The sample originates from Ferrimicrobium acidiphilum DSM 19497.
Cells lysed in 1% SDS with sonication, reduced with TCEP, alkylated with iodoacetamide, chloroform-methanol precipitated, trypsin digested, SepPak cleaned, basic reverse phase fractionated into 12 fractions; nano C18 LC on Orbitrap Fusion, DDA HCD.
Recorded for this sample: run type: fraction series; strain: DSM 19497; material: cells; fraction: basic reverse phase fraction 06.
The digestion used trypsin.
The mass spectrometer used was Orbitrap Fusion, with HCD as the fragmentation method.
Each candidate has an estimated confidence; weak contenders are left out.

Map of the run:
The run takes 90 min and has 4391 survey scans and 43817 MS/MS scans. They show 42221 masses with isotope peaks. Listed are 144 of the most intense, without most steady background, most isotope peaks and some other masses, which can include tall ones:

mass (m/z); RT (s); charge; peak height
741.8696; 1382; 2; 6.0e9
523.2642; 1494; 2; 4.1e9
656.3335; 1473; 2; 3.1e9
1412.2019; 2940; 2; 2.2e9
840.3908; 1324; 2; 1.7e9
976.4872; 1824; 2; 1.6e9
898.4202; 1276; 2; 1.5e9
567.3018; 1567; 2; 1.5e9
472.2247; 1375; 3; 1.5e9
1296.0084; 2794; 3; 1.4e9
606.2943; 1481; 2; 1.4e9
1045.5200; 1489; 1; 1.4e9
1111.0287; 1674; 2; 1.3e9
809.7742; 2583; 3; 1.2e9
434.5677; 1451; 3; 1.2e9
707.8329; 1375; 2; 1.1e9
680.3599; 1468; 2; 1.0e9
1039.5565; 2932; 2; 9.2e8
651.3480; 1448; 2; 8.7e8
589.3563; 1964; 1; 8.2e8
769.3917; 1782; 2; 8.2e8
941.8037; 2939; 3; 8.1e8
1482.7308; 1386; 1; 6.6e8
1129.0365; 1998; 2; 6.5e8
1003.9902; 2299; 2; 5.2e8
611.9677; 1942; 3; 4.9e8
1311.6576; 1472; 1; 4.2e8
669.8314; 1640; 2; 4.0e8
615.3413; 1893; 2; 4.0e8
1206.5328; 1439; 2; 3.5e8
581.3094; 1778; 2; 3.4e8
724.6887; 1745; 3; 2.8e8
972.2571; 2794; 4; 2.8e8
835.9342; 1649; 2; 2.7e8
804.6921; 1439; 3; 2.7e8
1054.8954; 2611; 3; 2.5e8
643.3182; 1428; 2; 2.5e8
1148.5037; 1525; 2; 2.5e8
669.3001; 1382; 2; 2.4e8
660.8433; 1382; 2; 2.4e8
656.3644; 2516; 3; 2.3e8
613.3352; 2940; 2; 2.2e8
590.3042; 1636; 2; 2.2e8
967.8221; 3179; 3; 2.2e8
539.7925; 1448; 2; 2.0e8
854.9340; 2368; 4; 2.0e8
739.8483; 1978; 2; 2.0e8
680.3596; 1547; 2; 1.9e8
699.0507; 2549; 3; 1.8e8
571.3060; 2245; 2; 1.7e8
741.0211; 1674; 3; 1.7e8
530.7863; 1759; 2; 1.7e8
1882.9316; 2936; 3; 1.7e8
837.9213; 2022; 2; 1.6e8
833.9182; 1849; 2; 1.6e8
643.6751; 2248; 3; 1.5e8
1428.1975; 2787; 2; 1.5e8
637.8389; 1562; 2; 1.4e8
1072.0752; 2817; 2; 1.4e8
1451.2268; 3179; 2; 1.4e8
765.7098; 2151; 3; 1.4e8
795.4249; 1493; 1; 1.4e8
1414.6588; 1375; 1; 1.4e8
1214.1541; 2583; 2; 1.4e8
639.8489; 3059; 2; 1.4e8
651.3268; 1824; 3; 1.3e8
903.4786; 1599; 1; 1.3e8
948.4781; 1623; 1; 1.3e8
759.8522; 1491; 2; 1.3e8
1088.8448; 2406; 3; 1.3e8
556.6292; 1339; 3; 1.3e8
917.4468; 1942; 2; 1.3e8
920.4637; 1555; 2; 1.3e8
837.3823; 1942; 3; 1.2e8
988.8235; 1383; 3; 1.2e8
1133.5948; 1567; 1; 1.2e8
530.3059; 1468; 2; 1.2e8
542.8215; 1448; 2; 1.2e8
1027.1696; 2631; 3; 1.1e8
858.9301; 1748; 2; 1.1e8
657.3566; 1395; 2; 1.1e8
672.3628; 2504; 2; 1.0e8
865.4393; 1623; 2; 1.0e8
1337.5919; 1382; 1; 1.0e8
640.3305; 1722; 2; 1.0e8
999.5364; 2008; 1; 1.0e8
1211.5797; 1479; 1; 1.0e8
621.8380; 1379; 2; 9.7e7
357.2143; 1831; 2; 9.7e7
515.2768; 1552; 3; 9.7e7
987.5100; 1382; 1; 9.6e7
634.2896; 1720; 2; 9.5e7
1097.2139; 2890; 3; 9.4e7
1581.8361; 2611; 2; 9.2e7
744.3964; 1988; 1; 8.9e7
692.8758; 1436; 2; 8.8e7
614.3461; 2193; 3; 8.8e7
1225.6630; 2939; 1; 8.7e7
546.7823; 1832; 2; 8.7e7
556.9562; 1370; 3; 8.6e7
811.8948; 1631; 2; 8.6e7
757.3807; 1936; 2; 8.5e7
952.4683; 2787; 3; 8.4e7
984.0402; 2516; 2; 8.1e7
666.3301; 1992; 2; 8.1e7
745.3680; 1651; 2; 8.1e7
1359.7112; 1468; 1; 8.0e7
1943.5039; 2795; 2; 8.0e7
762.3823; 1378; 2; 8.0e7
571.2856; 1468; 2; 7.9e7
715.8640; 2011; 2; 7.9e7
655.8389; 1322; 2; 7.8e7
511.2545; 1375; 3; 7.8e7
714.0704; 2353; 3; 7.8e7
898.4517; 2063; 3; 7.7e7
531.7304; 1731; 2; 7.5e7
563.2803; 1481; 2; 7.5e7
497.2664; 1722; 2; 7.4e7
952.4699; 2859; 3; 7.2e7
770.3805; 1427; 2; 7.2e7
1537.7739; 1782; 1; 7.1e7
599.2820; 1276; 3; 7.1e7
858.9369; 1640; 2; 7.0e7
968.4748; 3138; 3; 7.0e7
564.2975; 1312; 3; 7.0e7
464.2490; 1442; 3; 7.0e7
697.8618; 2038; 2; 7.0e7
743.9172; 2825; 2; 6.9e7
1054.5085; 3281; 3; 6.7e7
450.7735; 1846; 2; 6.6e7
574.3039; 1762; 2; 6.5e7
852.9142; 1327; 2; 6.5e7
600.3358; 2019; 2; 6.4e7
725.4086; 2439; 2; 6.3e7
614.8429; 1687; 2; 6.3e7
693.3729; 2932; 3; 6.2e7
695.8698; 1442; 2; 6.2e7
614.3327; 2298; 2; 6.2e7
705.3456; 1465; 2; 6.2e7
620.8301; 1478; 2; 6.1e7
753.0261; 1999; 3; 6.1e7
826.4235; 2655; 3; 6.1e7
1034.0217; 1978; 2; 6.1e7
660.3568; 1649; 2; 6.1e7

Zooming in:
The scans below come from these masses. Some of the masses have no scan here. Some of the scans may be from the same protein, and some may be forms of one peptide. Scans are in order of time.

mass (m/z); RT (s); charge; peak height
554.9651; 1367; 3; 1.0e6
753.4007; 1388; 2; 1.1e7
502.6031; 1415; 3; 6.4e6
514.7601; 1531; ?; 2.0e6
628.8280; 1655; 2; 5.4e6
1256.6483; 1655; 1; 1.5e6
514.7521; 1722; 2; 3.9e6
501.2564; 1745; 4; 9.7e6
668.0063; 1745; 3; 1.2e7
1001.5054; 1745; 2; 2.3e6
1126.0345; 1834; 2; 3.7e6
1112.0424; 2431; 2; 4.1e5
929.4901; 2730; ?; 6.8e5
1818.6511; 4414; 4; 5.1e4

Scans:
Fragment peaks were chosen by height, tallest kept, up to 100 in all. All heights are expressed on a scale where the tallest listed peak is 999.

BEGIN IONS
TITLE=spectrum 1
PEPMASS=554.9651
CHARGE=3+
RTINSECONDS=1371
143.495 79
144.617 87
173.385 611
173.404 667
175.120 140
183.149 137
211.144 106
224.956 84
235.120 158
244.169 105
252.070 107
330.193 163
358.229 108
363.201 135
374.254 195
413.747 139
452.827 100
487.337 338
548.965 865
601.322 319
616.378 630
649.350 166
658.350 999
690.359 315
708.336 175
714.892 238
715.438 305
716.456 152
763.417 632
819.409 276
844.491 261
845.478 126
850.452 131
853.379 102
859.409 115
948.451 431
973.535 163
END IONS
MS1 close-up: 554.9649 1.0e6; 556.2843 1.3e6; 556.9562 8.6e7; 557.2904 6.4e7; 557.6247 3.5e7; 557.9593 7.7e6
Assignment: HPLPSSAEQ(deam)VELAKR (confidence 99%)
Fragment matches:
- y1, 175.120
- PL-28 internal, 183.149
- PL internal, 211.144
- b2, 235.120
- y4^2, 244.169
- b3-18, 330.193
- y6^2, 358.229
- y3, 374.254
- y7-18^2, 413.747
- y4, 487.337
- p-18^3, 548.965
- y5, 616.378
- y12-18^2, 649.350
- y12^2, 658.350
- b7, 690.359
- y13^2, 714.892
- y14^2, 763.417
- b8, 819.409
- y7, 844.491
- b9, 948.451
- y8, 973.535

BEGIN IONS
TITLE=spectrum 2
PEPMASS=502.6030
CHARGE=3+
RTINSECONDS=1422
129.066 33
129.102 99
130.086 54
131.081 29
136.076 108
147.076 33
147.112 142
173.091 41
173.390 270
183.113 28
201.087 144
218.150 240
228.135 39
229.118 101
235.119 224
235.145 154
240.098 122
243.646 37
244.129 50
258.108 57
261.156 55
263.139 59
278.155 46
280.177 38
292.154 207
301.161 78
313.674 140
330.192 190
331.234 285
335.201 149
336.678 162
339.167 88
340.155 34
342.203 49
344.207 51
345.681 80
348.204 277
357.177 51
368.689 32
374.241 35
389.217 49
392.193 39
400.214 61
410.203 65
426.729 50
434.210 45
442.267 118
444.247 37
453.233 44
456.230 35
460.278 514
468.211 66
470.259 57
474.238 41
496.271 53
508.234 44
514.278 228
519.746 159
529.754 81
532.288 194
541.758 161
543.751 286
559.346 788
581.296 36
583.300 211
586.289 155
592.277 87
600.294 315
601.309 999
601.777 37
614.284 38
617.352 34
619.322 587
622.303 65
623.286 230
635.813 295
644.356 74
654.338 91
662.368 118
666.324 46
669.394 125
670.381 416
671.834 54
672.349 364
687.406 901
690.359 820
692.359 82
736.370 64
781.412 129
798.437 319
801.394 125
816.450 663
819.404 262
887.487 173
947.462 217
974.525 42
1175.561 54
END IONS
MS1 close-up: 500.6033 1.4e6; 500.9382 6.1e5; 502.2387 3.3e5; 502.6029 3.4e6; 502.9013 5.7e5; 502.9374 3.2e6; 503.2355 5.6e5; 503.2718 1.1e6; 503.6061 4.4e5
Against scan 1, this peptide measures about 157.09 Da lighter. The peaks in common include that scan's b2, b7 and b8. Shifted by that mass: scan 1's y7 to 687.406 (y6 here), y8 to 816.450 (y7 here).
Assignment: HPLPSSAEQVELAK (confidence 99%)
Fragment matches:
- y1-18, 129.102
- y1-17, 130.086
- y1, 147.112
- AE-28 internal, 173.091
- AE internal, 201.087
- y2, 218.150
- QV internal, 228.135
- VE internal, 229.118
- b2, 235.119
- EQ-18 internal, 240.098
- EQ internal, 258.108
- y5^2, 280.177
- b6-18^2, 301.161
- b3-18, 330.192
- y3, 331.234
- y6-18^2, 335.201
- b7-18^2, 336.678
- EQV-18 internal, 339.167
- VEL internal, 342.203
- y6^2, 344.207
- b7^2, 345.681
- b3, 348.204
- EQV internal, 357.177
- y7-17^2, 400.214
- b8^2, 410.203
- y4-18, 442.267
- y8^2, 444.247
- y4, 460.278
- QVEL internal, 470.259
- b9^2, 474.238
- b5-18, 514.278
- b5, 532.288
- y5, 559.346
- b6-18, 601.309
- b6, 619.322
- a7, 662.368
- y6-18, 669.394
- y6-17, 670.381
- b13-17^2, 671.834
- b7-18, 672.349
- y6, 687.406
- b7, 690.359
- y7-18, 798.437
- b8-18, 801.394
- y7, 816.450
- b8, 819.404
- y8, 887.487
- b9, 947.462
- y9, 974.525
- b11, 1175.561

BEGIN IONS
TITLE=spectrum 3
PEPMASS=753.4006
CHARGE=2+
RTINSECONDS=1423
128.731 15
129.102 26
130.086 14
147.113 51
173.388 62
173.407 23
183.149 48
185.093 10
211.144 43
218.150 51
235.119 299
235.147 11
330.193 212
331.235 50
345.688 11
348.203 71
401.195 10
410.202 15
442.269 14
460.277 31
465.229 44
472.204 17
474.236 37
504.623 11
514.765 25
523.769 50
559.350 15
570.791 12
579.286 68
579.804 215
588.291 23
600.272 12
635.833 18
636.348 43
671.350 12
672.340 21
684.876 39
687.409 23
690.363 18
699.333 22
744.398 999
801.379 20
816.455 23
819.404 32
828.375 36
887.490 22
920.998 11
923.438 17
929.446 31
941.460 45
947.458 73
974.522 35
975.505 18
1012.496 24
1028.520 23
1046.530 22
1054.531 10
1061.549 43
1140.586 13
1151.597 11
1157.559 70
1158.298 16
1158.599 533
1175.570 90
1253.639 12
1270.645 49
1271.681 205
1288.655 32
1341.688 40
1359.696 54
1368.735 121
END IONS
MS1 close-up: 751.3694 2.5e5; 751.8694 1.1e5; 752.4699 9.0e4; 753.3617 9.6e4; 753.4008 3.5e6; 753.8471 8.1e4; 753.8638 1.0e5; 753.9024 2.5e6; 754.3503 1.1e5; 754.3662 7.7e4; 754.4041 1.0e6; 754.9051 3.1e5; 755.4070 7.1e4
Same neutral mass as scan 2, at another charge and at about the same time. Recurring here: scan 2's y2, y3, y4, y5, y6, y7, y8 and y9.
Assignment: HPLPSSAEQVELAK (confidence 99%)
Fragment matches:
- y1-18, 129.102
- y1-17, 130.086
- y1, 147.113
- PL-28 internal, 183.149
- PS internal, 185.093
- PL internal, 211.144
- y2, 218.150
- b2, 235.119
- b3-18, 330.193
- y3, 331.235
- b7^2, 345.688
- b3, 348.203
- b8-18^2, 401.195
- b8^2, 410.202
- y4-18, 442.269
- y4, 460.277
- b9-18^2, 465.229
- PSSAE internal, 472.204
- b9^2, 474.236
- b10-18^2, 514.765
- b10^2, 523.769
- y5, 559.350
- y11-18^2, 570.791
- b11-18^2, 579.286
- y11^2, 579.804
- b11^2, 588.291
- b12-18^2, 635.833
- y12^2, 636.348
- b13-18^2, 671.350
- b7-18, 672.340
- y13^2, 684.876
- y6, 687.409
- b7, 690.363
- p-18^2, 744.398
- b8-18, 801.379
- y7, 816.455
- b8, 819.404
- y8, 887.490
- b9-18, 929.446
- b9, 947.458
- y9, 974.522
- b10-18, 1028.520
- b10, 1046.530
- y10, 1061.549
- y11-18, 1140.586
- b11-18, 1157.559
- y11, 1158.599
- b11, 1175.570
- b12-18, 1270.645
- y12, 1271.681
- b12, 1288.655
- b13-18, 1341.688
- b13, 1359.696
- y13, 1368.735

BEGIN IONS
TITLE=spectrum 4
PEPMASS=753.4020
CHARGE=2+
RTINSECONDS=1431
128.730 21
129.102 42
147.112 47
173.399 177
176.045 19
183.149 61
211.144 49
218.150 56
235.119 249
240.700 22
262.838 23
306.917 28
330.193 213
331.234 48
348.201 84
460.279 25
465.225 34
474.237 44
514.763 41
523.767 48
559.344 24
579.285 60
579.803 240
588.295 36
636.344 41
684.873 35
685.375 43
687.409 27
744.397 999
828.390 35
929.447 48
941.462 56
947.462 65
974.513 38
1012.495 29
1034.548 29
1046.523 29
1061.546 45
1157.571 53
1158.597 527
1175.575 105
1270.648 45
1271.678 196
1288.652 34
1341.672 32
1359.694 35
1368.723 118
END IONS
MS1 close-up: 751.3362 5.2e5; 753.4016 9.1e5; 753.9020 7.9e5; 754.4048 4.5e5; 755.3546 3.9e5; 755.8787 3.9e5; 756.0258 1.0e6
Same neutral mass as scan 2, in a different charge state and at about the same time. Shared peaks include scan 2's b11, y1, y2, y3, y4, y5, y6 and y9.
Assignment: HPLPSSAEQVELAK (confidence 99%)
Fragment matches:
- y1-18, 129.102
- y1, 147.112
- PL-28 internal, 183.149
- PL internal, 211.144
- y2, 218.150
- b2, 235.119
- b3-18, 330.193
- y3, 331.234
- b3, 348.201
- y4, 460.279
- b9-18^2, 465.225
- b9^2, 474.237
- b10-18^2, 514.763
- b10^2, 523.767
- y5, 559.344
- b11-18^2, 579.285
- y11^2, 579.803
- b11^2, 588.295
- y12^2, 636.344
- y13^2, 684.873
- y13^2 M+1, 685.375
- y6, 687.409
- p-18^2, 744.397
- b9-18, 929.447
- b9, 947.462
- y9, 974.513
- b10, 1046.523
- y10, 1061.546
- b11-18, 1157.571
- y11, 1158.597
- b11, 1175.575
- b12-18, 1270.648
- y12, 1271.678
- b12, 1288.652
- b13-18, 1341.672
- b13, 1359.694
- y13, 1368.723

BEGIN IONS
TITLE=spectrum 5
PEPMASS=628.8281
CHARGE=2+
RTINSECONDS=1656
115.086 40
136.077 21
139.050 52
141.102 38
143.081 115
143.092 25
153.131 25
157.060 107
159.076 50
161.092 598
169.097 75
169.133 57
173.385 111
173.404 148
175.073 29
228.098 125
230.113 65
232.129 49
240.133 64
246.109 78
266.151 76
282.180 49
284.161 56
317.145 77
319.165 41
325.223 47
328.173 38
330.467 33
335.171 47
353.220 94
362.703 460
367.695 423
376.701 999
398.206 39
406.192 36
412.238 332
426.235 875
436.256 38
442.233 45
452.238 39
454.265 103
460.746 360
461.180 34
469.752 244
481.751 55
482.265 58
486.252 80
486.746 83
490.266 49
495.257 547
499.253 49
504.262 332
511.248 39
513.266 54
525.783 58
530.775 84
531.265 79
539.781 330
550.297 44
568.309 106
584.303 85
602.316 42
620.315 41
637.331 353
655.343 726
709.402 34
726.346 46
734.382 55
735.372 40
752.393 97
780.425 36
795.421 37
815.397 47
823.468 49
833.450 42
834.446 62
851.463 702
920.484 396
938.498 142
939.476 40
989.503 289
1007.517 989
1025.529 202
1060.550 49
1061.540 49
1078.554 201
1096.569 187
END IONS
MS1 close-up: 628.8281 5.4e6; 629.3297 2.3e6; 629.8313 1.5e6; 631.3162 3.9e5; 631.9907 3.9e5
Assignment: APALTNSPVSSAAA (confidence 95%); else PAALTNSPVSSAAA (confidence 5%)
Fragment matches, assuming the first:
- a2, 141.102
- y2-18, 143.081
- SS-18 internal, 157.060
- SA internal, 159.076
- y2, 161.092
- b2, 169.097
- SS internal, 175.073
- SSA-18 internal, 228.098
- SAA internal, 230.113
- y3, 232.129
- b3, 240.133
- SSA internal, 246.109
- SPV-18 internal, 266.151
- PAL internal, 282.180
- SPV internal, 284.161
- SSAA internal, 317.145
- y4, 319.165
- a4, 325.223
- b4, 353.220
- NSPV internal, 398.206
- y5, 406.192
- b5-18, 436.256
- PVSSA internal, 442.233
- b5, 454.265
- PVSSAA internal, 513.266
- b6-18, 550.297
- b6, 568.309
- y7-18, 584.303
- y7, 602.316
- p-17^2, 620.315
- b7-18, 637.331
- b7, 655.343
- b8-18, 734.382
- b8-17, 735.372
- b8, 752.393
- a9, 823.468
- b9-18, 833.450
- b9-17, 834.446
- b9, 851.463
- b10-18, 920.484
- b10, 938.498
- b11-18, 1007.517
- b11, 1025.529
- b12-18, 1078.554
- b12, 1096.569

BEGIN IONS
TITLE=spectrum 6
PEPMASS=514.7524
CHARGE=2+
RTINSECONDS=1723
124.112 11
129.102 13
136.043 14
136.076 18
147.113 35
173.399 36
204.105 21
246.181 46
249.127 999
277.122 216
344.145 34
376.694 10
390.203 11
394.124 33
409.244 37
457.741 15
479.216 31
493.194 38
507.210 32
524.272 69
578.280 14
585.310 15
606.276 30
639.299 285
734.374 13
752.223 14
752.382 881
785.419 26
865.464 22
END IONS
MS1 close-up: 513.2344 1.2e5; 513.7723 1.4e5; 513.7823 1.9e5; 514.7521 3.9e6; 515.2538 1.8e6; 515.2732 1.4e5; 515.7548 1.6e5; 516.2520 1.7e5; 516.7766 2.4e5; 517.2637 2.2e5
Assignment: M(diox)IIDDYVK (confidence 90%)
Fragment matches:
- y1-18, 129.102
- a1, 136.043
- imm Y, 136.076
- y1, 147.113
- y2, 246.181
- a2, 249.127
- b2, 277.122
- IDD internal, 344.145
- y6^2, 376.694
- b3, 390.203
- DDY internal, 394.124
- y3, 409.244
- DDYV internal, 493.194
- IDDY internal, 507.210
- y4, 524.272
- y5, 639.299
- y6-18, 734.374
- y6, 752.382
- y7, 865.464

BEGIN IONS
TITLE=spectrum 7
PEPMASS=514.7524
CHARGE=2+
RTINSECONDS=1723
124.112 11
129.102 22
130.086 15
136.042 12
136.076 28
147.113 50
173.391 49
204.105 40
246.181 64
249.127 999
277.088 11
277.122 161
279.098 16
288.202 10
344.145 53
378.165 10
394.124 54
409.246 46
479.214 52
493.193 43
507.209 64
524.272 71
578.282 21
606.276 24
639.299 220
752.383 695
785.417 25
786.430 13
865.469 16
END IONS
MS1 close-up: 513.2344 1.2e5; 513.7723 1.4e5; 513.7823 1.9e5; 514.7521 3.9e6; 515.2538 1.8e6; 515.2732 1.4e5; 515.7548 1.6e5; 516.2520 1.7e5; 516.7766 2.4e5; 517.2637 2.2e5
Same precursor as scan 6 and at about the same time. The peaks in common include that scan's b2, y1, y2, y3, y4, y5, y6 and y7.
Assignment: M(diox)IIDDYVK (confidence 90%)
Fragment matches:
- y1-18, 129.102
- y1-17, 130.086
- a1, 136.042
- imm Y, 136.076
- y1, 147.113
- y2, 246.181
- a2, 249.127
- b2, 277.122
- DY internal, 279.098
- IDD internal, 344.145
- DYV internal, 378.165
- DDY internal, 394.124
- y3, 409.246
- DDYV internal, 493.193
- IDDY internal, 507.209
- y4, 524.272
- y5, 639.299
- y6, 752.383
- y7, 865.469

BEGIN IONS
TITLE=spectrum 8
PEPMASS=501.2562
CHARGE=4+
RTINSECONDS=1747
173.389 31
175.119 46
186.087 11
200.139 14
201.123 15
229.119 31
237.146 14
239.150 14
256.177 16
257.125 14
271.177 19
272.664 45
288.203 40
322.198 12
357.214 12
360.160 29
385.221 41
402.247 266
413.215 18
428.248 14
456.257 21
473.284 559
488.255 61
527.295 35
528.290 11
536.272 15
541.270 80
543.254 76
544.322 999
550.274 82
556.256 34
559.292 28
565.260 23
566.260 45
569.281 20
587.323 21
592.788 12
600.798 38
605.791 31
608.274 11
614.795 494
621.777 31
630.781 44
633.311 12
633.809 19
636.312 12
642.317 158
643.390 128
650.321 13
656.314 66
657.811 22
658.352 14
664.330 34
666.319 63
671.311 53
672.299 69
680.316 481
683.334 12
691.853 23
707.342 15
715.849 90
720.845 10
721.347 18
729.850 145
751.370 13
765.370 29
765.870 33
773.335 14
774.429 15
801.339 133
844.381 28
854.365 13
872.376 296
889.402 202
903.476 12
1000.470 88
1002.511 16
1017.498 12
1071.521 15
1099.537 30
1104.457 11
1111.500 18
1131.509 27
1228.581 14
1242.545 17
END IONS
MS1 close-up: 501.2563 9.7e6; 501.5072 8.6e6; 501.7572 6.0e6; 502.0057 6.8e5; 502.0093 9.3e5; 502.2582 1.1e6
Assignment: VRDGDEEAKVEMVAANLR (confidence 99%)
Fragment matches:
- y1, 175.119
- AN internal, 186.087
- AK internal, 200.139
- VE-28 internal, 201.123
- VE internal, 229.119
- y4^2, 237.146
- b2-17, 239.150
- b2, 256.177
- AAN internal, 257.125
- y2-17, 271.177
- y5^2, 272.664
- y2, 288.203
- y6^2, 322.198
- KVE internal, 357.214
- VEM internal, 360.160
- y3-17, 385.221
- y3, 402.247
- EAKV internal, 428.248
- y4-17, 456.257
- y4, 473.284
- KVEM internal, 488.255
- y5-17, 527.295
- b10-18^2, 541.270
- b5, 543.254
- y5, 544.322
- b10^2, 550.274
- b11-18^2, 605.791
- b11^2, 614.795
- y6, 643.390
- b12-18^2, 671.311
- b6, 672.299
- b12^2, 680.316
- b13-18^2, 720.845
- b13^2, 729.850
- b14^2, 765.370
- b14^2 M+1, 765.870
- y7, 774.429
- b7, 801.339
- a8, 844.381
- b8-18, 854.365
- b8, 872.376
- y8, 903.476
- b9, 1000.470
- b10, 1099.537
- b11, 1228.581

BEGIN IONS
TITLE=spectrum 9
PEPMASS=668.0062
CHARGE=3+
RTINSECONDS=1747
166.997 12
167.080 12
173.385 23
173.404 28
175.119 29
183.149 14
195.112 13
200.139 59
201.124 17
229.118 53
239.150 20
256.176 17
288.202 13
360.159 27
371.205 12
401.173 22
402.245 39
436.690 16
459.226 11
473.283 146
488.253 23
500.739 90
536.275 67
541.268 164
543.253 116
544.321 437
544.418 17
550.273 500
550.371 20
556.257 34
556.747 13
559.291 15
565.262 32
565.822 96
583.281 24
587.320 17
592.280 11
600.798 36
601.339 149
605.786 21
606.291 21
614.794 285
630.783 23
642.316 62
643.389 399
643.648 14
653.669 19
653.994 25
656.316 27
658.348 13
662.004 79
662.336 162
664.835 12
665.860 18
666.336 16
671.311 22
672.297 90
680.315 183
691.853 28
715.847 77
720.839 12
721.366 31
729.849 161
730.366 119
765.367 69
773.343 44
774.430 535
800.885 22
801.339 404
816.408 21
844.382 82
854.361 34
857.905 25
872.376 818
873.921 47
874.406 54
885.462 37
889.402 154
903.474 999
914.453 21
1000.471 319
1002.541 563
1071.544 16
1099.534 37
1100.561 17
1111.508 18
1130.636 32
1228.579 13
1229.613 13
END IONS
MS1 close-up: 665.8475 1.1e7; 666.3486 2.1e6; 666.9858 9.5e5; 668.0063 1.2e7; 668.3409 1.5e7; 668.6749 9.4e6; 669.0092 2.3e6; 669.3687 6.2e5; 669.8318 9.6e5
The same neutral mass as scan 8, at another charge and at about the same time. Shared peaks include that scan's y1, y2, y3, y4, y5, y6, y7 and y8.
Assignment: VRDGDEEAKVEMVAANLR (confidence 99%)
Fragment matches:
- y1, 175.119
- AK internal, 200.139
- VE-28 internal, 201.124
- VE internal, 229.118
- b2-17, 239.150
- b2, 256.176
- y2, 288.202
- VEM internal, 360.159
- b3, 371.205
- b7^2, 401.173
- y3, 402.245
- b8^2, 436.690
- VEMV internal, 459.226
- y4, 473.283
- KVEM internal, 488.253
- b9^2, 500.739
- b10-18^2, 541.268
- b5, 543.253
- y5, 544.321
- b10^2, 550.273
- y10^2, 565.822
- y11^2, 601.339
- b11-18^2, 605.786
- b11-18^2 M+1, 606.291
- b11^2, 614.794
- y6, 643.389
- p-18^3, 662.004
- p-17^3, 662.336
- y12^2, 665.860
- b12-18^2, 671.311
- b6, 672.297
- b12^2, 680.315
- b13-18^2, 720.839
- b13^2, 729.849
- b14^2, 765.367
- a7, 773.343
- y7, 774.430
- b15^2, 800.885
- b7, 801.339
- y15^2, 816.408
- a8, 844.382
- b8-18, 854.361
- b16^2, 857.905
- b8, 872.376
- y16^2, 873.921
- y8-18, 885.462
- y8, 903.474
- b17^2, 914.453
- b9, 1000.471
- y9, 1002.541
- a10, 1071.544
- b10, 1099.534
- y10, 1130.636
- b11, 1228.579

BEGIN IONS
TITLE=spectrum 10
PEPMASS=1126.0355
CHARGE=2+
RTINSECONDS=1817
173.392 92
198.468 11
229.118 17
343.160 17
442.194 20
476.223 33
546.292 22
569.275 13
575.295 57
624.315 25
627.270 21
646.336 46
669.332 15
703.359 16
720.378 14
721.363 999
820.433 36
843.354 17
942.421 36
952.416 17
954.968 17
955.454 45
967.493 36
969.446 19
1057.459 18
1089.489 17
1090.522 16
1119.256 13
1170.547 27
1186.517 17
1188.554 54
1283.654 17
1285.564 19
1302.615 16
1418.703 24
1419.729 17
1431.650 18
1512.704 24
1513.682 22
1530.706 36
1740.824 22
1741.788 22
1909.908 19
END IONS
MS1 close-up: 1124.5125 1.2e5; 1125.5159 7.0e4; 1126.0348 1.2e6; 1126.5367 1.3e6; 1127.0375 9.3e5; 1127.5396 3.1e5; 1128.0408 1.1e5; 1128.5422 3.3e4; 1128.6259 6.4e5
Assignment: no peptide assigned

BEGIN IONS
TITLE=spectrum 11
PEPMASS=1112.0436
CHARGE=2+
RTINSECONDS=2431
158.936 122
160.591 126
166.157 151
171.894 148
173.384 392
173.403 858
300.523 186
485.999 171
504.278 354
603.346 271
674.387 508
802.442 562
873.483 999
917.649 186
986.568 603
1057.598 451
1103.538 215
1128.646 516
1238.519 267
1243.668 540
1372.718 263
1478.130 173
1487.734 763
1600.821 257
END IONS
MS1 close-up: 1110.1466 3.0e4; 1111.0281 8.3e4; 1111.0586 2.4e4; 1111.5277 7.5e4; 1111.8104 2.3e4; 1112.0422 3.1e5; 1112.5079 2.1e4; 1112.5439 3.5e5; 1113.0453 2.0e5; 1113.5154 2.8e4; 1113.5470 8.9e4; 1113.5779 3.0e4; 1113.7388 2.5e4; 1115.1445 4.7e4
Assignment: VGYTSDLDEDAALAQAVTEVR (confidence 99%)
Fragment matches:
- y4, 504.278
- y5, 603.346
- y6, 674.387
- y7, 802.442
- y8, 873.483
- y9, 986.568
- y10, 1057.598
- p-17^2, 1103.538
- y11, 1128.646
- y12, 1243.668
- y13, 1372.718
- y14, 1487.734
- y15, 1600.821

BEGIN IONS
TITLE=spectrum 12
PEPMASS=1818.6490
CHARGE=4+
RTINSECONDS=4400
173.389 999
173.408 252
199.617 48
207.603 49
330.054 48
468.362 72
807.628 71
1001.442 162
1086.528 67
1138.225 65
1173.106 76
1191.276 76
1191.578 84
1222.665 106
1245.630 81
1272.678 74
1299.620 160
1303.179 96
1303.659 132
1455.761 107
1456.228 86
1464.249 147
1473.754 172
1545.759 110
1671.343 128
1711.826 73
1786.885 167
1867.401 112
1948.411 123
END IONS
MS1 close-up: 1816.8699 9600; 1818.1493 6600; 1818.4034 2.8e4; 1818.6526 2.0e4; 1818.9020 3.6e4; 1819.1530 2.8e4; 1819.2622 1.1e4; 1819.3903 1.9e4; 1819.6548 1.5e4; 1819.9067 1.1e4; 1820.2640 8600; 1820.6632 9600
Assignment: unidentified

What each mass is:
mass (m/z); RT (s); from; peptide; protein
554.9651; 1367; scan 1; HPLPSSAEQ(deam)VELAKR; sigA
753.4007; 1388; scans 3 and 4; HPLPSSAEQVELAK; sigA
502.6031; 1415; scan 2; HPLPSSAEQVELAK; sigA
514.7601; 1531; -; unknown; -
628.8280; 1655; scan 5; APALTNSPVSSAAA; nuoM
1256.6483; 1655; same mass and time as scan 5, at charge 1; APALTNSPVSSAAA; nuoM
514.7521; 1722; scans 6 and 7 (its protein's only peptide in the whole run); M(diox)IIDDYVK; Succinate dehydrogenase hydrophobic membrane anchor subunit (A0A0D8FRM8) (rests on one peptide)
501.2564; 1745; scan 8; VRDGDEEAKVEMVAANLR; sigA
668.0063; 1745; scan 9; VRDGDEEAKVEMVAANLR; sigA
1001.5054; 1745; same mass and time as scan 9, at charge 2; VRDGDEEAKVEMVAANLR; sigA
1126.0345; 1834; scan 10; unknown; -
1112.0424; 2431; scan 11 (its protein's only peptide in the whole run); VGYTSDLDEDAALAQAVTEVR; Ribbon-helix-helix protein CopG domain-containing protein (A0A0D8FRE8) (rests on one peptide)
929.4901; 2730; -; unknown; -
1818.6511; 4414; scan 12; unknown; -

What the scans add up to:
- Scans 1, 2, 3, 4, 8 and 9: 3 peptides of RNA polymerase sigma factor SigA (sigA, A0A0D8FTL8). These scans cover residues 48-80 of its 303 residues.